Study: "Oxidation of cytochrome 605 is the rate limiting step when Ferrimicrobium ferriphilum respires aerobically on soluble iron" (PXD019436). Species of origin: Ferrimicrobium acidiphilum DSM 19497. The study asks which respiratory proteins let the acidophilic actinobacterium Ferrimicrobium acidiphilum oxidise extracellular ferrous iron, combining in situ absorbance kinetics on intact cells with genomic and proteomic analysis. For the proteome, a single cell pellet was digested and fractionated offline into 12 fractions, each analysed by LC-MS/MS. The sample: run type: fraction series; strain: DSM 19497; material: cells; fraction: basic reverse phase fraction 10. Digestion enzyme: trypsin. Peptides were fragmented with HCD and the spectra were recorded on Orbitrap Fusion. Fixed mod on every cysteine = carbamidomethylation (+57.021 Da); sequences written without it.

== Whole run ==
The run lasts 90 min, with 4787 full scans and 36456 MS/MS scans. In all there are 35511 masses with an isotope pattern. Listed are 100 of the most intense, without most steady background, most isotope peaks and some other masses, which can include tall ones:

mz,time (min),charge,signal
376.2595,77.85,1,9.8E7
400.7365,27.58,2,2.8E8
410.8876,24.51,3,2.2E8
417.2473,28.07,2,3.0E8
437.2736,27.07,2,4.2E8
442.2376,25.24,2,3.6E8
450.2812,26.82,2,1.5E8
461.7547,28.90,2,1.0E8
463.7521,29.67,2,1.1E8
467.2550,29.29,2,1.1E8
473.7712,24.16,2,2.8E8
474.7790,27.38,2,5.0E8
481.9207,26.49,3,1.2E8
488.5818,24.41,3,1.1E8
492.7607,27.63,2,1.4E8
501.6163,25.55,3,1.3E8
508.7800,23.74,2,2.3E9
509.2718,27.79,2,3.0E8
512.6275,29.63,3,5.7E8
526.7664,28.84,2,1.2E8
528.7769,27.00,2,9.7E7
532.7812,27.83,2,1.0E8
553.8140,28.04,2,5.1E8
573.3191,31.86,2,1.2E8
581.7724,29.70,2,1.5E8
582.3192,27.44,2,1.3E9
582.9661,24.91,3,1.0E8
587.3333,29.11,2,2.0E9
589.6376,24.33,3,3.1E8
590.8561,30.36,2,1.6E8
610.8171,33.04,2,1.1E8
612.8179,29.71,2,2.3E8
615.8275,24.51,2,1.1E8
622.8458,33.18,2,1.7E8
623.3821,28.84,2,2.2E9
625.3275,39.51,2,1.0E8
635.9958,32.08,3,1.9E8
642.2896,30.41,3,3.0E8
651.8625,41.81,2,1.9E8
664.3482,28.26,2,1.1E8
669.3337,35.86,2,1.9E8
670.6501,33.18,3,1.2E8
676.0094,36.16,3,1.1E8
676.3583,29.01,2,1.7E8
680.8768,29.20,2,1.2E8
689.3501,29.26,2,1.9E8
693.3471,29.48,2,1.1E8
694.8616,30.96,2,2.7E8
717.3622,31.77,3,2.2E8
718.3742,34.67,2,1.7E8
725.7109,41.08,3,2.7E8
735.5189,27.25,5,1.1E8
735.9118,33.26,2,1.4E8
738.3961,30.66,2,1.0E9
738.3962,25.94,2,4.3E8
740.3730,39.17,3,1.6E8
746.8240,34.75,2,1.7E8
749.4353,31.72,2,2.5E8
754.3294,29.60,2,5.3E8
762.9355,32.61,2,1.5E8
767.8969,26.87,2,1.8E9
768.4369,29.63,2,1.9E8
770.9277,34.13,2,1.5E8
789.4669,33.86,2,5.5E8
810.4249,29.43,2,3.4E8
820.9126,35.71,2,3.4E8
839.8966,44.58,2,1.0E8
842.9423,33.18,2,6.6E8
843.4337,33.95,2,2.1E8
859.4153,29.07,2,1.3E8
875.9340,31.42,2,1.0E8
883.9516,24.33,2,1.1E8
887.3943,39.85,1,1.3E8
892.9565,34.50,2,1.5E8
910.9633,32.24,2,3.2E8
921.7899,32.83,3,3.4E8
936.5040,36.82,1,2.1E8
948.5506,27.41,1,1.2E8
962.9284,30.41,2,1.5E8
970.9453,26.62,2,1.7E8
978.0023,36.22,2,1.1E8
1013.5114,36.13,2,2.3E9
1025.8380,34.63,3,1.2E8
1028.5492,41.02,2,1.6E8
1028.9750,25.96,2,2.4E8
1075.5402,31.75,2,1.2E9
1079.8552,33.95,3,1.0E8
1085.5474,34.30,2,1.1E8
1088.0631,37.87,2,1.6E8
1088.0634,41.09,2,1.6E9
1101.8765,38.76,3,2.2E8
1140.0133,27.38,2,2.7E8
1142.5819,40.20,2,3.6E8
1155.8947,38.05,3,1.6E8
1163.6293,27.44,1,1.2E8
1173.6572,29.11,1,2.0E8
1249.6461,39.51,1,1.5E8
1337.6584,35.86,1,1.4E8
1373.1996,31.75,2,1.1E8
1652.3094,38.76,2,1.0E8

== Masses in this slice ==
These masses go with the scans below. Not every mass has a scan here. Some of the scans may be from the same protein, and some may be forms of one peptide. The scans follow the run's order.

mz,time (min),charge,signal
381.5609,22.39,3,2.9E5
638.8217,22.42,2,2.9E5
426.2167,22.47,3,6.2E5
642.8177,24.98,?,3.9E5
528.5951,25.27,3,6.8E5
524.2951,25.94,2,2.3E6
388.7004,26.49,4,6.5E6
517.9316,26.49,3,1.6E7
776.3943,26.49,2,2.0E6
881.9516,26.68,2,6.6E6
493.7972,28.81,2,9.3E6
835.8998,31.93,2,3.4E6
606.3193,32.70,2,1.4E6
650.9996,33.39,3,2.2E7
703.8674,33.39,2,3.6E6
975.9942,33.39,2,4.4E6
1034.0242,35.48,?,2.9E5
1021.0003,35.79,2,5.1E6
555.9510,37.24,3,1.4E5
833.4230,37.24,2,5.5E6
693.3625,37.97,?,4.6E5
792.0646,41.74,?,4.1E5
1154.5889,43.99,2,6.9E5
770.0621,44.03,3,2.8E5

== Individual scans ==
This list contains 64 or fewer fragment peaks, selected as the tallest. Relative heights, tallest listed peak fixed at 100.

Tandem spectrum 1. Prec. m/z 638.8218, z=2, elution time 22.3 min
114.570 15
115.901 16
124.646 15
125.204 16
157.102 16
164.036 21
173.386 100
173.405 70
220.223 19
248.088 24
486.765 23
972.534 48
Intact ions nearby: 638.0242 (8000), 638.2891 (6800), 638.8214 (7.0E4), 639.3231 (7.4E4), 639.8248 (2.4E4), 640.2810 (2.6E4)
Top hit: IKHVM(ox)SFIGND (60%)
From: Gamma-aminobutyraldehyde dehydrogenase (prr, A0A0D8FY51), if the peptide is right
Peak identities:
- 248.088: y2
- 972.534: b8
- 486.765: b8++

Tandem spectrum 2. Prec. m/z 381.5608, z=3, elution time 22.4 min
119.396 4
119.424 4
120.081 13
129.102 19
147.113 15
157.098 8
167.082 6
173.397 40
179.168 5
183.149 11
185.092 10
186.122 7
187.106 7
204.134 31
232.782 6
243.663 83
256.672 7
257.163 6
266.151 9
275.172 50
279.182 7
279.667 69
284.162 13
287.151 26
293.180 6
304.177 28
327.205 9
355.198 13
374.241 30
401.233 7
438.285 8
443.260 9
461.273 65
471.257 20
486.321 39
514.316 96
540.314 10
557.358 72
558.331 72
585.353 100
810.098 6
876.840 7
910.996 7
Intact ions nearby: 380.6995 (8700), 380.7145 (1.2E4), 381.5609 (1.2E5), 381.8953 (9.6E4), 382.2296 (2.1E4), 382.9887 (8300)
Top hit: FRPIAPSVAGK (99%)
From: Probable endonuclease 4 (nfo, A0A0D8FX92)
Peak identities:
- 147.113: y1
- 204.134: y2
- 275.172: y3
- 374.241: y4
- 461.273: y5
- 558.331: y6
- 279.667: y6++
- 304.177: b2
- 401.233: b3
- 514.316: b4
- 585.353: b5
- 293.180: b5++
- 129.102: y1-H2O
- 186.122: y2-H2O
- 187.106: y2-NH3
- 257.163: y3-H2O
- 443.260: y5-H2O
- 540.314: y6-H2O
- 287.151: b2-NH3
- 486.321: a4
- 557.358: a5
- 157.098: int(PS-CO)
- 167.082: int(PS-H2O)
- 185.092: int(PS)
- 266.151: int(PSV-H2O)
- 284.162: int(PSV)
- 355.198: int(APSV)
- 438.285: int(RPIA)
- 120.081: Imm-F

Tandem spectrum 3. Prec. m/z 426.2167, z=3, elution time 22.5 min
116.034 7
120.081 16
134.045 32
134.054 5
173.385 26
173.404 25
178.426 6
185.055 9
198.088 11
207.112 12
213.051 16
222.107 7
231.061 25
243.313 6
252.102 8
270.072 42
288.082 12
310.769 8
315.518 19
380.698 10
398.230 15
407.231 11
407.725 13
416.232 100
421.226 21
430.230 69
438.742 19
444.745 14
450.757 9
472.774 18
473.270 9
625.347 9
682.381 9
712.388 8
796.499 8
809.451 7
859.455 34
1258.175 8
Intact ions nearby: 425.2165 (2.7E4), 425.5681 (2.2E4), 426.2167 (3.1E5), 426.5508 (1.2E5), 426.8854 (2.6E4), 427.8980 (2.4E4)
Top hit: IKHVM(ox)SFIGND (90%)
From: Gamma-aminobutyraldehyde dehydrogenase (prr, A0A0D8FY51)
Peak identities:
- 134.045: y1
- 625.347: b5
- 712.388: b6
- 859.455: b7
- 430.230: b7++
- 116.034: y1-H2O
- 231.061: y2-NH3
- 288.082: y3-NH3
- 421.226: b7-H2O++
- 120.081: Imm-F

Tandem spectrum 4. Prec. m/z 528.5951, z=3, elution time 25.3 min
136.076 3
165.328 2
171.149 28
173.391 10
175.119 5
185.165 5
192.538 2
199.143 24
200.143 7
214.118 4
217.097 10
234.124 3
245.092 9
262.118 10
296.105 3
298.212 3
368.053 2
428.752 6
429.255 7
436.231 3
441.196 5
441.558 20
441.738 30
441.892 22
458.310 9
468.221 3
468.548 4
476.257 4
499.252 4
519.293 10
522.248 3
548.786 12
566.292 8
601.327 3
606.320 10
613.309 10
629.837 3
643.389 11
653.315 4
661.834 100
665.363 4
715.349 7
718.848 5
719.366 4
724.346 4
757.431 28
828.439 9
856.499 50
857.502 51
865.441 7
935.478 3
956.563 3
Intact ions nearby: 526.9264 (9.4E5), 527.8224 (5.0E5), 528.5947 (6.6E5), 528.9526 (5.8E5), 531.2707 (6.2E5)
Top hit: FNPEVDVRPHW(diox)R (85%)
From: Fumarate reductase iron-sulfur subunit (sdhB, A0A0D8FTF3)
Peak identities:
- 175.119: y1
- 441.738: y6++
- 499.252: y7++
- 548.786: y8++
- 613.309: y9++
- 661.834: y10++
- 441.558: y10+++
- 718.848: y11++
- 262.118: b2
- 865.441: y6-NH3
- 653.315: y10-NH3++
- 245.092: b2-NH3
- 234.124: a2
- 441.196: int(PEVD)
- 441.892: y10+++ iso1

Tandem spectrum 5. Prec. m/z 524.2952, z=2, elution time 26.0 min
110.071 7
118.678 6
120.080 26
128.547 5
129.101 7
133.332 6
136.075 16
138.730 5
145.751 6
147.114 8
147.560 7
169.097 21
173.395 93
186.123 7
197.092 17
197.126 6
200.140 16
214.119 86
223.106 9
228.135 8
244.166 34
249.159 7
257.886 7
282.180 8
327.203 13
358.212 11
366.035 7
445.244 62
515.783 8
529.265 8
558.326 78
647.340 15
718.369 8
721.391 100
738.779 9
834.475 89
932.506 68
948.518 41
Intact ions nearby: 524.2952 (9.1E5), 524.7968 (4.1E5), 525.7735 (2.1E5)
Top hit: VNLYLSNPK (99%)
From: DUF4232 domain-containing protein (FEAC_09000, A0A0D8FWI2)
Peak identities:
- 147.114: y1
- 244.166: y2
- 358.212: y3
- 445.244: y4
- 558.326: y5
- 721.391: y6
- 834.475: y7
- 948.518: y8
- 214.119: b2
- 327.203: b3
- 129.101: y1-H2O
- 197.092: b2-NH3
- 186.123: a2
- 515.783: p-NH3++
- 200.140: int(NL-CO)
- 228.135: int(NL)
- 136.075: Imm-Y

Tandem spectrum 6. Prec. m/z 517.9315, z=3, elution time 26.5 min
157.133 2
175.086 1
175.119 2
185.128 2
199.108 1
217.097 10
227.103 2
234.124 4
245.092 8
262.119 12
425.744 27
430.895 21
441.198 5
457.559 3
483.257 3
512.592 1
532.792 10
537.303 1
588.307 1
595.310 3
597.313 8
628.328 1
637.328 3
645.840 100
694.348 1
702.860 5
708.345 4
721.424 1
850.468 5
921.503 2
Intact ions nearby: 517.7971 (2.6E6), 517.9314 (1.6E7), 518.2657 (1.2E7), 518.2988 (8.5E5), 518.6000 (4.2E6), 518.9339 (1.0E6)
Compared with scan 4, the neutral mass is about 31.99 Da lighter. Shared peaks include that scan's b2 and y1. Moved by the same mass, divided by the ion's charge: that scan's y6++ to 425.744, y7++ to 483.257, y8++ to 532.792, y9++ to 597.313, y10++ to 645.840.
Top hit: FNPEVDVRPHWR (99%)
From: Fumarate reductase iron-sulfur subunit (sdhB, A0A0D8FTF3)
Peak identities:
- 175.119: y1
- 595.310: y4
- 425.744: y6++
- 483.257: y7++
- 532.792: y8++
- 597.313: y9++
- 645.840: y10++
- 430.895: y10+++
- 702.860: y11++
- 262.119: b2
- 588.307: y9-H2O++
- 637.328: y10-NH3++
- 694.348: y11-NH3++
- 245.092: b2-NH3
- 234.124: a2
- 199.108: int(PE-CO)
- 227.103: int(PE)
- 441.198: int(PEVD)

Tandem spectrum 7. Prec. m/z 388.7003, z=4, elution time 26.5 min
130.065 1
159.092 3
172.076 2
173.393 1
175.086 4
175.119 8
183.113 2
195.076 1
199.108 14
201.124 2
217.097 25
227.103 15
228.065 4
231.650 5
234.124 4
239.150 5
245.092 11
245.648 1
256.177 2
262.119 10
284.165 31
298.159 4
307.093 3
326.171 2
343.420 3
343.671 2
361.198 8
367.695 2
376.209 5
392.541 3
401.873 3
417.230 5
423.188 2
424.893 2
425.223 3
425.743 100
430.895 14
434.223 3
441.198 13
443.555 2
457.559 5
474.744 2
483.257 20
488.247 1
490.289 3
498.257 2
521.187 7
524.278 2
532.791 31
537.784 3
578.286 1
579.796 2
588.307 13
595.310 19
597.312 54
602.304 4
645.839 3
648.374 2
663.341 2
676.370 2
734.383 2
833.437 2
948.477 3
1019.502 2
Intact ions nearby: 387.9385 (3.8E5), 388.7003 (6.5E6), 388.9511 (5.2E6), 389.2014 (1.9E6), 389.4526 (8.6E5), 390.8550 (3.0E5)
Same neutral mass as scan 6, at another charge and at about the same time. Recurring here: scan 6's y1, y4, y6++, y7++, y8++, y9++, y10++ and y10+++.
Top hit: FNPEVDVRPHWR (99%)
From: Fumarate reductase iron-sulfur subunit (sdhB, A0A0D8FTF3)
Peak identities:
- 175.119: y1
- 361.198: y2
- 498.257: y3
- 595.310: y4
- 298.159: y4++
- 199.108: y4+++
- 376.209: y5++
- 425.743: y6++
- 284.165: y6+++
- 483.257: y7++
- 532.791: y8++
- 597.312: y9++
- 645.839: y10++
- 430.895: y10+++
- 262.119: b2
- 578.286: y4-NH3
- 734.383: y5-NH3
- 367.695: y5-NH3++
- 417.230: y6-NH3++
- 948.477: y7-NH3
- 474.744: y7-NH3++
- 524.278: y8-NH3++
- 588.307: y9-H2O++
- 245.092: b2-NH3
- 234.124: a2
- 227.103: int(PE)
- 256.177: int(VR)
- 326.171: int(PEV)
- 441.198: int(PEVD)
- 490.289: int(VRPH)
- 159.092: Imm-W

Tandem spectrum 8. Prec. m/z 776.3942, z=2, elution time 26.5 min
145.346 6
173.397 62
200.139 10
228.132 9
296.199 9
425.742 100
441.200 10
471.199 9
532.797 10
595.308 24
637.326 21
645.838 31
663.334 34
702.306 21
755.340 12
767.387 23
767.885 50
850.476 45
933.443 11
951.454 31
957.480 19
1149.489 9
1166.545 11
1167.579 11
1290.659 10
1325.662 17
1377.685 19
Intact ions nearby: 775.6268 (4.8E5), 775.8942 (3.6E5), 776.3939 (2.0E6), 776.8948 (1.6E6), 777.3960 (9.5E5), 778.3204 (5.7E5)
The same neutral mass as scan 6, at another charge and at about the same time. The peaks in common include scan 6's y4, y6++, y8++ and y10++.
Top hit: FNPEVDVRPHWR (90%)
From: Fumarate reductase iron-sulfur subunit (sdhB, A0A0D8FTF3)
Peak identities:
- 595.308: y4
- 850.476: y6
- 425.742: y6++
- 532.797: y8++
- 1290.659: y10
- 645.838: y10++
- 702.306: b6
- 957.480: b8
- 1377.685: b11
- 637.326: y10-NH3++
- 767.387: p-H2O++
- 767.885: p-NH3++
- 441.200: int(PEVD)

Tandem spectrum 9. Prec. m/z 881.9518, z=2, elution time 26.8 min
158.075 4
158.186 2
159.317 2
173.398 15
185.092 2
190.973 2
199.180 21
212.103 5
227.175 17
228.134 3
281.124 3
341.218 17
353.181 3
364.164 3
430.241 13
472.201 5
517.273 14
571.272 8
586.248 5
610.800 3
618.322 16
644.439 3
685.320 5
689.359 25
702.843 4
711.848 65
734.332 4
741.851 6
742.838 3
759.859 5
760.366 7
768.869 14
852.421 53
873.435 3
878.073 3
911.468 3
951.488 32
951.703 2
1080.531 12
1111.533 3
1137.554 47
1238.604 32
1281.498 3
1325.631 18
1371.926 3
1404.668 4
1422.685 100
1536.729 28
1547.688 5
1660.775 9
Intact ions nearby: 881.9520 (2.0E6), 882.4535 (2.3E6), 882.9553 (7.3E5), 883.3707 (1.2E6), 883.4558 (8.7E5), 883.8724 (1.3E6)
Top hit: IINPSTGEVYATSPASR (99%)
From: Gamma-aminobutyraldehyde dehydrogenase (prr, A0A0D8FY51)
Peak identities:
- 430.241: y4
- 517.273: y5
- 618.322: y6
- 689.359: y7
- 852.421: y8
- 951.488: y9
- 1080.531: y10
- 1137.554: y11
- 1238.604: y12
- 1325.631: y13
- 1422.685: y14
- 711.848: y14++
- 1536.729: y15
- 768.869: y15++
- 227.175: b2
- 341.218: b3
- 610.800: y12-H2O++
- 1404.668: y14-H2O
- 702.843: y14-H2O++
- 759.859: y15-H2O++
- 199.180: a2
- 873.435: p-NH3++
- 185.092: int(PS)
- 212.103: int(NP)
- 228.134: int(IN)
- 472.201: int(PSTGE)
- 571.272: int(PSTGEV)
- 760.366: y15-H2O++ iso1

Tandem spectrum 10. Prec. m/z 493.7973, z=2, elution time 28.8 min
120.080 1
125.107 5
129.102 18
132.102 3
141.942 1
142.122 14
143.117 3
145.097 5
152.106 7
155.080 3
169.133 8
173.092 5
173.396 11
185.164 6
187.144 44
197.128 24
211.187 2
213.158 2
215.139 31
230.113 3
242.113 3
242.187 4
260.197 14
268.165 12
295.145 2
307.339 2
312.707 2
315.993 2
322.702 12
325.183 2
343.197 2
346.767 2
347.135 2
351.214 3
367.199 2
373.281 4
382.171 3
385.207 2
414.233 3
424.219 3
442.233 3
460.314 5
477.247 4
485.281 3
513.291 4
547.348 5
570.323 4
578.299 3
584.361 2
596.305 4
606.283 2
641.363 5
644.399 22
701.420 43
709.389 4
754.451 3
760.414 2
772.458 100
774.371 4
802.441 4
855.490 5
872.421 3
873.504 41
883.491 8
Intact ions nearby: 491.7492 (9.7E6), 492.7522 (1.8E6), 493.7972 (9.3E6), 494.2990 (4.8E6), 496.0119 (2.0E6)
Top hit: LTAGPSSLKL (99%)
From: Endolytic murein transglycosylase (mltG, A0A0D8FXI7)
Peak identities:
- 132.102: y1
- 260.197: y2
- 373.281: y3
- 460.314: y4
- 547.348: y5
- 644.399: y6
- 322.702: y6++
- 701.420: y7
- 351.214: y7++
- 772.458: y8
- 873.504: y9
- 215.139: b2
- 343.197: b4
- 855.490: b9
- 242.187: y2-H2O
- 754.451: y8-H2O
- 197.128: b2-H2O
- 268.165: b3-H2O
- 325.183: b4-H2O
- 596.305: b7-H2O
- 709.389: b8-H2O
- 187.144: a2
- 485.281: p-NH3++
- 145.097: int(TA-CO)
- 155.080: int(GP)
- 173.092: int(TA)
- 230.113: int(TAG)
- 242.113: int(GPS)
- 385.207: int(PSSL)

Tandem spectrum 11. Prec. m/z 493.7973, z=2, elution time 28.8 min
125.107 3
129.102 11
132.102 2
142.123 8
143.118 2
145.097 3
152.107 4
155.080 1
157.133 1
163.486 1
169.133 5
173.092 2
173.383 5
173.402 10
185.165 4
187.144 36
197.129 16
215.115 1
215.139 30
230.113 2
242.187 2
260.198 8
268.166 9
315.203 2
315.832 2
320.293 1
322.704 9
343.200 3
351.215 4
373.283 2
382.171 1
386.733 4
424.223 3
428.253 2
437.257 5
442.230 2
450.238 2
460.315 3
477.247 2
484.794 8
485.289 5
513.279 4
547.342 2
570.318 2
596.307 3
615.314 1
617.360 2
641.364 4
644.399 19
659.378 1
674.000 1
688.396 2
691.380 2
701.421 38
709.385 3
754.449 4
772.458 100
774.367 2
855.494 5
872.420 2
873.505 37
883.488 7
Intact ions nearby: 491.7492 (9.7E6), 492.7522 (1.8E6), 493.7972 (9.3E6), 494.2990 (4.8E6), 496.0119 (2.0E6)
The same precursor as scan 10 and at about the same time. The peaks in common include that scan's y4, y5, y6, y6++, y7, y7++, y8 and y9.
Top hit: LTAGPSSLKL (99%)
From: Endolytic murein transglycosylase (mltG, A0A0D8FXI7)
Peak identities:
- 132.102: y1
- 260.198: y2
- 373.283: y3
- 460.315: y4
- 547.342: y5
- 644.399: y6
- 322.704: y6++
- 701.421: y7
- 351.215: y7++
- 772.458: y8
- 386.733: y8++
- 873.505: y9
- 437.257: y9++
- 215.139: b2
- 343.200: b4
- 855.494: b9
- 428.253: b9++
- 242.187: y2-H2O
- 754.449: y8-H2O
- 197.129: b2-H2O
- 268.166: b3-H2O
- 596.307: b7-H2O
- 709.385: b8-H2O
- 187.144: a2
- 315.203: a4
- 484.794: p-H2O++
- 485.289: p-NH3++
- 145.097: int(TA-CO)
- 155.080: int(GP)
- 173.092: int(TA)
- 230.113: int(TAG)

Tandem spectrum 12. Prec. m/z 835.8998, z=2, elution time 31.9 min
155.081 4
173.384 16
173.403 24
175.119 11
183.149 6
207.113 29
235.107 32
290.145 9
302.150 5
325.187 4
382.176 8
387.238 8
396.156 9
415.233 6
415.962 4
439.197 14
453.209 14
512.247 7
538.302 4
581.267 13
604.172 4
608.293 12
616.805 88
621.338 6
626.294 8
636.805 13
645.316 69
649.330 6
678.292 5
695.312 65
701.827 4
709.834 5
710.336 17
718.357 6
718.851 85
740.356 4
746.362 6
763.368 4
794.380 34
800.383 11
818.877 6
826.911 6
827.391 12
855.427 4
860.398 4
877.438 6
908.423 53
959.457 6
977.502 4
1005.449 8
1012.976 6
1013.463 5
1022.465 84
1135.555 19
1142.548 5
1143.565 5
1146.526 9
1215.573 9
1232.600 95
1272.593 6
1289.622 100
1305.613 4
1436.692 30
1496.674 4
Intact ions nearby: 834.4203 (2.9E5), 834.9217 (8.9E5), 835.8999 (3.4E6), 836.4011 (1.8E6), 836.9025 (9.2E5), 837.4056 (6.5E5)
Top hit: AYFGPLNNVNQYDR (99%)
From: Gamma-aminobutyraldehyde dehydrogenase (prr, A0A0D8FY51)
Peak identities:
- 175.119: y1
- 290.145: y2
- 453.209: y3
- 581.267: y4
- 695.312: y5
- 794.380: y6
- 908.423: y7
- 1022.465: y8
- 1135.555: y9
- 1232.600: y10
- 616.805: y10++
- 1289.622: y11
- 645.316: y11++
- 1436.692: y12
- 718.851: y12++
- 800.383: y13++
- 235.107: b2
- 382.176: b3
- 439.197: b4
- 649.330: b6
- 1496.674: b13
- 1215.573: y10-NH3
- 608.293: y10-NH3++
- 1272.593: y11-NH3
- 636.805: y11-NH3++
- 710.336: y12-NH3++
- 860.398: b8-NH3
- 959.457: b9-NH3
- 207.113: a2
- 621.338: a6
- 827.391: p-NH3++
- 155.081: int(GP)
- 302.150: int(FGP)
- 325.187: int(PLN)
- 415.233: int(FGPL)
- 538.302: int(PLNNV)

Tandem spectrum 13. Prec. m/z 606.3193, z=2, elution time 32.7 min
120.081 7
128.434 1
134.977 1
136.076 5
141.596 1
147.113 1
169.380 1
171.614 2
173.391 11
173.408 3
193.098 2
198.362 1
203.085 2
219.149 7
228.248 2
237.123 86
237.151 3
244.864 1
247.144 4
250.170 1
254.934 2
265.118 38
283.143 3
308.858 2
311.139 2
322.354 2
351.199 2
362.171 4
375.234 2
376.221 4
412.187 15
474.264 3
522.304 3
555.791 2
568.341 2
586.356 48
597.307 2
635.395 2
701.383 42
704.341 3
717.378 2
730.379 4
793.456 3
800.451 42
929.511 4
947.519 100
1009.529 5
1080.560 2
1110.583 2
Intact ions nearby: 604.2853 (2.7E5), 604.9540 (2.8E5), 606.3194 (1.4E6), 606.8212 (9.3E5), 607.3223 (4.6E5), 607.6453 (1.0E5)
Top hit: TYFVDPLGTAK (99%)
From: Endolytic murein transglycosylase (mltG, A0A0D8FXI7)
Peak identities:
- 147.113: y1
- 376.221: y4
- 586.356: y6
- 701.383: y7
- 351.199: y7++
- 800.451: y8
- 947.519: y9
- 474.264: y9++
- 1110.583: y10
- 555.791: y10++
- 265.118: b2
- 412.187: b3
- 568.341: y6-H2O
- 929.511: y9-H2O
- 237.123: a2
- 219.149: int(FV-CO)
- 247.144: int(FV)
- 283.143: int(YF-CO)
- 311.139: int(YF)
- 362.171: int(FVD)
- 120.081: Imm-F
- 136.076: Imm-Y

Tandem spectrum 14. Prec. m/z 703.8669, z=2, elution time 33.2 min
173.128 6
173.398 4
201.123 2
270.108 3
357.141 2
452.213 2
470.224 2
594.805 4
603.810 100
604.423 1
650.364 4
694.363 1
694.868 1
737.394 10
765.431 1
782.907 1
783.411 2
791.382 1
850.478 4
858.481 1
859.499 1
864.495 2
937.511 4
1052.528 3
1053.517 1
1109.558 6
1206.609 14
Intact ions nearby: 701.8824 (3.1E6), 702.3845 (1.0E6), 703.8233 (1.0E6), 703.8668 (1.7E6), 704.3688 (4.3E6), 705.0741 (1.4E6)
Top hit: SIPGN(deam)SLSGSAFLR (99%)
From: Endolytic murein transglycosylase (mltG, A0A0D8FXI7)
Peak identities:
- 650.364: y6
- 737.394: y7
- 850.478: y8
- 937.511: y9
- 1052.528: y10
- 1109.558: y11
- 1206.609: y12
- 603.810: y12++
- 201.123: b2
- 470.224: b5
- 594.805: y12-H2O++
- 452.213: b5-H2O
- 173.128: a2
- 694.868: p-H2O++
- 270.108: int(PGN(deam))
- 357.141: int(PGN(deam)S)

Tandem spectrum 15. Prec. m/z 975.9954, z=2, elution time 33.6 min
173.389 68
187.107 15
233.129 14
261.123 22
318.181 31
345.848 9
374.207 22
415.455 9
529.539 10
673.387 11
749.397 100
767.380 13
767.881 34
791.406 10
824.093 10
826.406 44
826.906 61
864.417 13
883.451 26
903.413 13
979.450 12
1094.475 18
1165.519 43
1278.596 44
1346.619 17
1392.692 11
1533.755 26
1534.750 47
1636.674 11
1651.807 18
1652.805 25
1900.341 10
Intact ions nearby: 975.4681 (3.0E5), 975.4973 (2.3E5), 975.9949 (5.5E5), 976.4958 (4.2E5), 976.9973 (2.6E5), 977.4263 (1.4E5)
Top hit: SVLPYLIADDDPGYKER (99%)
From: Fumarate reductase iron-sulfur subunit (sdhB, A0A0D8FTF3)
Peak identities:
- 749.397: y6
- 864.417: y7
- 979.450: y8
- 1094.475: y9
- 1165.519: y10
- 1278.596: y11
- 1651.807: y14
- 826.406: y14++
- 187.107: b2
- 673.387: b6
- 374.207: int(LPY)
- 826.906: y14++ iso1
- 1652.805: y14 iso1

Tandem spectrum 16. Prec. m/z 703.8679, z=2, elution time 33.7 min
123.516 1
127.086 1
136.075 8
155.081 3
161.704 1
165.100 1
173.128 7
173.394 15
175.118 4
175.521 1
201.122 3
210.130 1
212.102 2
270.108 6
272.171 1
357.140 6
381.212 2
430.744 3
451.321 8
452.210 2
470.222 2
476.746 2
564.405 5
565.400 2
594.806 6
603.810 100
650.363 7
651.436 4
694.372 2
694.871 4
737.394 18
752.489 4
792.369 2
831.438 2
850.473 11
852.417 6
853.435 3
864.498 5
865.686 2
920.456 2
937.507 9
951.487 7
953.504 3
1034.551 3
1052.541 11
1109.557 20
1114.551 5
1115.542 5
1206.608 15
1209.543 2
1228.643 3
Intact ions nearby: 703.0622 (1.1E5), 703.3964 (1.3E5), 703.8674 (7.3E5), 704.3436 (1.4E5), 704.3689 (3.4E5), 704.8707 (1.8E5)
The same precursor as scan 14 and at about the same time. Recurring here: scan 14's y6, y7, y8, y9, y10, y11, y12 and y12++.
Top hit: SIPGN(deam)SLSGSAFLR (99%)
From: Endolytic murein transglycosylase (mltG, A0A0D8FXI7)
Peak identities:
- 175.118: y1
- 650.363: y6
- 737.394: y7
- 850.473: y8
- 937.507: y9
- 1052.541: y10
- 1109.557: y11
- 1206.608: y12
- 603.810: y12++
- 201.122: b2
- 470.222: b5
- 594.806: y12-H2O++
- 452.210: b5-H2O
- 173.128: a2
- 694.871: p-H2O++
- 127.086: int(PG-CO)
- 155.081: int(PG)
- 270.108: int(PGN(deam))
- 357.140: int(PGN(deam)S)

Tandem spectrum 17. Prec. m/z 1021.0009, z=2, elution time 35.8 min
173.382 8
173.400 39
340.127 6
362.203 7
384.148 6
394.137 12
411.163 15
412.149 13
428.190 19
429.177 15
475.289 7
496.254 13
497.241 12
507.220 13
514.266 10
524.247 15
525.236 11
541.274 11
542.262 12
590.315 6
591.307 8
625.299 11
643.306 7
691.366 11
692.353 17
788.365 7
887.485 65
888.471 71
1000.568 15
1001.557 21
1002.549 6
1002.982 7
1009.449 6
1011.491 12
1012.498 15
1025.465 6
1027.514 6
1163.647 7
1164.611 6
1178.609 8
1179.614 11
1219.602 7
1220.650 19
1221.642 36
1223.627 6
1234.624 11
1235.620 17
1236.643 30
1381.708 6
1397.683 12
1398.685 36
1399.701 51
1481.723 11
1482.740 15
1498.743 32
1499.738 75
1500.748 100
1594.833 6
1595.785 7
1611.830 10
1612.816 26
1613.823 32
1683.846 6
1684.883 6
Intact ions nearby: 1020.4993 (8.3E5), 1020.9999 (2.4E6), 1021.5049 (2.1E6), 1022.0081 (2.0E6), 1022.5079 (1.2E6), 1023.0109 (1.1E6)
Top hit: AGNNAITYGYLPDTDLSQK (75%)
Peak identities:
- 362.203: y3
- 475.289: y4
- 590.315: y5
- 691.366: y6
- 1399.701: y12
- 1500.748: y13
- 1613.823: y14
- 428.190: b5
- 541.274: b6
- 1025.465: b10
- 1235.620: b12
- 1219.602: y11-NH3
- 1482.740: y13-H2O
- 1595.785: y14-H2O
- 340.127: b4-NH3
- 411.163: b5-NH3
- 524.247: b6-NH3
- 625.299: b7-NH3
- 788.365: b8-NH3
- 1012.498: p-NH3++
- 497.241: int(YGYL)

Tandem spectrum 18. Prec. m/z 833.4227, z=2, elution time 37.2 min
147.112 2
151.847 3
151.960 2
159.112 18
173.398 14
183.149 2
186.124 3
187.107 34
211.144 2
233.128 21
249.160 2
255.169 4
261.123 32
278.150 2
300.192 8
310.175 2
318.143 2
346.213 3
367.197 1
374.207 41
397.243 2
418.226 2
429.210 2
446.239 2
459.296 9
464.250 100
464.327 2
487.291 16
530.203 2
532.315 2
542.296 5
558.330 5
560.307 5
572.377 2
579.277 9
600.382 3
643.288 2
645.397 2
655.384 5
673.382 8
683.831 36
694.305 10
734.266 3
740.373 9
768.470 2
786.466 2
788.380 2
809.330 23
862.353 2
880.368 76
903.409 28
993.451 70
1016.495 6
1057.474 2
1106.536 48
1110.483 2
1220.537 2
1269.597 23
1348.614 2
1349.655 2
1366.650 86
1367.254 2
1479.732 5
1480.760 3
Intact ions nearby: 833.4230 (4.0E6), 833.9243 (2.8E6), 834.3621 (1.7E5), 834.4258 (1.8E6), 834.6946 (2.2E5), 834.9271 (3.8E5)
Relative to scan 15, this peptide measures about 285.15 Da lighter. Recurring here: that scan's b2. Moved by the same mass: scan 15's y6 to 464.250 (y4 here), y7 to 579.277 (y5 here), y8 to 694.305 (y6 here), y9 to 809.330 (y7 here), y10 to 880.368 (y8 here).
Top hit: SVLPYLIADDDPGYK (99%)
From: Fumarate reductase iron-sulfur subunit (sdhB, A0A0D8FTF3)
Peak identities:
- 147.112: y1
- 310.175: y2
- 367.197: y3
- 464.250: y4
- 579.277: y5
- 694.305: y6
- 809.330: y7
- 880.368: y8
- 993.451: y9
- 1106.536: y10
- 1269.597: y11
- 1366.650: y12
- 683.831: y12++
- 1479.732: y13
- 740.373: y13++
- 187.107: b2
- 300.192: b3
- 397.243: b4
- 560.307: b5
- 446.239: y4-H2O
- 862.353: y8-H2O
- 542.296: b5-H2O
- 655.384: b6-H2O
- 768.470: b7-H2O
- 159.112: a2
- 532.315: a5
- 183.149: int(LP-CO)
- 211.144: int(LP)
- 233.128: int(PY-CO)
- 261.123: int(PY)
- 318.143: int(PGY)
- 374.207: int(LPY)
- 487.291: int(LPYL)
- 558.330: int(PYLIA)

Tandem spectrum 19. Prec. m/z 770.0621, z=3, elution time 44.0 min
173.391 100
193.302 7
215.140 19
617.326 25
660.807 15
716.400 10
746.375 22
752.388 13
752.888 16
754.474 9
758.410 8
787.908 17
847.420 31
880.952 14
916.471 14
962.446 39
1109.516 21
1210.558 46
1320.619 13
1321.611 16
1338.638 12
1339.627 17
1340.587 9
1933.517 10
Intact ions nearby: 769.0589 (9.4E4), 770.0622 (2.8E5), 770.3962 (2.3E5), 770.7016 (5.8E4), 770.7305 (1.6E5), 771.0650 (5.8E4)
Top hit: EIFGPIITVQTFDTEEEAIR (90%)
From: Gamma-aminobutyraldehyde dehydrogenase (prr, A0A0D8FY51)
Peak identities:
- 617.326: y5
- 746.375: y6
- 847.420: y7
- 962.446: y8
- 1109.516: y9
- 1210.558: y10
- 1338.638: y11
- 1320.619: y11-H2O
- 1321.611: y11-NH3
- 660.807: y11-H2O++
- 215.140: a2

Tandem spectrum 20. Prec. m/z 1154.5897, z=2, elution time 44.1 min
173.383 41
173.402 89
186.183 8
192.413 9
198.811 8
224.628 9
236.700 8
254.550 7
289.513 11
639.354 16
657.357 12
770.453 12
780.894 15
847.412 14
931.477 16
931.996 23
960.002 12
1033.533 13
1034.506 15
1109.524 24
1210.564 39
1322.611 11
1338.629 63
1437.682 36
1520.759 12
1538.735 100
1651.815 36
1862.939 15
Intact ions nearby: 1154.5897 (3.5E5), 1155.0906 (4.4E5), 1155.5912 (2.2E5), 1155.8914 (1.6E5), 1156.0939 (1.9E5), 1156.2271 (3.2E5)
Same neutral mass as scan 19, in a different charge state and at about the same time. The peaks in common include scan 19's y7, y9, y10 and y11.
Top hit: EIFGPIITVQTFDTEEEAIR (99%)
From: Gamma-aminobutyraldehyde dehydrogenase (prr, A0A0D8FY51)
Peak identities:
- 847.412: y7
- 1109.524: y9
- 1210.564: y10
- 1338.629: y11
- 1437.682: y12
- 1538.735: y13
- 1651.815: y14
- 931.477: y16++
- 960.002: y17++
- 1033.533: y18++
- 657.357: b6
- 770.453: b7
- 639.354: b6-H2O

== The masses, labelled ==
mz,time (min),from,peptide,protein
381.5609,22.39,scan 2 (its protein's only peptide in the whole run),FRPIAPSVAGK,nfo (rests on one peptide)
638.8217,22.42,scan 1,IKHVM(ox)SFIGND (uncertain),"prr, if the peptide is right"
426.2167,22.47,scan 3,IKHVM(ox)SFIGND,prr
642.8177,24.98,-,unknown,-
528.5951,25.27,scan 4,FNPEVDVRPHW(diox)R,sdhB
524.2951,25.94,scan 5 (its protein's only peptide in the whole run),VNLYLSNPK,DUF4232 domain-containing protein (A0A0D8FWI2) (rests on one peptide)
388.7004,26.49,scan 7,FNPEVDVRPHWR,sdhB
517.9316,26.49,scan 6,FNPEVDVRPHWR,sdhB
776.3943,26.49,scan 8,FNPEVDVRPHWR,sdhB
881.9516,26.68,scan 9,IINPSTGEVYATSPASR,prr
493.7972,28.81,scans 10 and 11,LTAGPSSLKL,mltG
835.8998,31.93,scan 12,AYFGPLNNVNQYDR,prr
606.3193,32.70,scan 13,TYFVDPLGTAK,mltG
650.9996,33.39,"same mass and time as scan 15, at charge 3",SVLPYLIADDDPGYKER,sdhB
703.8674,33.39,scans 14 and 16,SIPGN(deam)SLSGSAFLR,mltG
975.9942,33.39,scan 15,SVLPYLIADDDPGYKER,sdhB
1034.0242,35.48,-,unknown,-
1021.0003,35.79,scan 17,AGNNAITYGYLPDTDLSQK (uncertain),-
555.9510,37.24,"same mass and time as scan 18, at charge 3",SVLPYLIADDDPGYK,sdhB
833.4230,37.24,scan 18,SVLPYLIADDDPGYK,sdhB
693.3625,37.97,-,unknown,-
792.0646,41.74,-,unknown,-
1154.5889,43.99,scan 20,EIFGPIITVQTFDTEEEAIR,prr
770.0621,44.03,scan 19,EIFGPIITVQTFDTEEEAIR,prr

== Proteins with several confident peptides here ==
- Scans 3, 9, 12, 19 and 20: 4 peptides of Gamma-aminobutyraldehyde dehydrogenase (prr, A0A0D8FY51). These scans cover residues 24-40, 319-332, 378-397 and 467-477 of its 477 residues. Scan 1 may belong here too.
- Scans 4, 6, 7, 8, 15 and 18: 3 peptides of Fumarate reductase iron-sulfur subunit (sdhB, A0A0D8FTF3). These scans cover residues 26-37 and 128-144 of its 248 residues.
- Scans 10, 11, 13, 14 and 16: 3 peptides of Endolytic murein transglycosylase (mltG, A0A0D8FXI7). These scans cover residues 100-109, 126-139 and 166-176 of its 334 residues.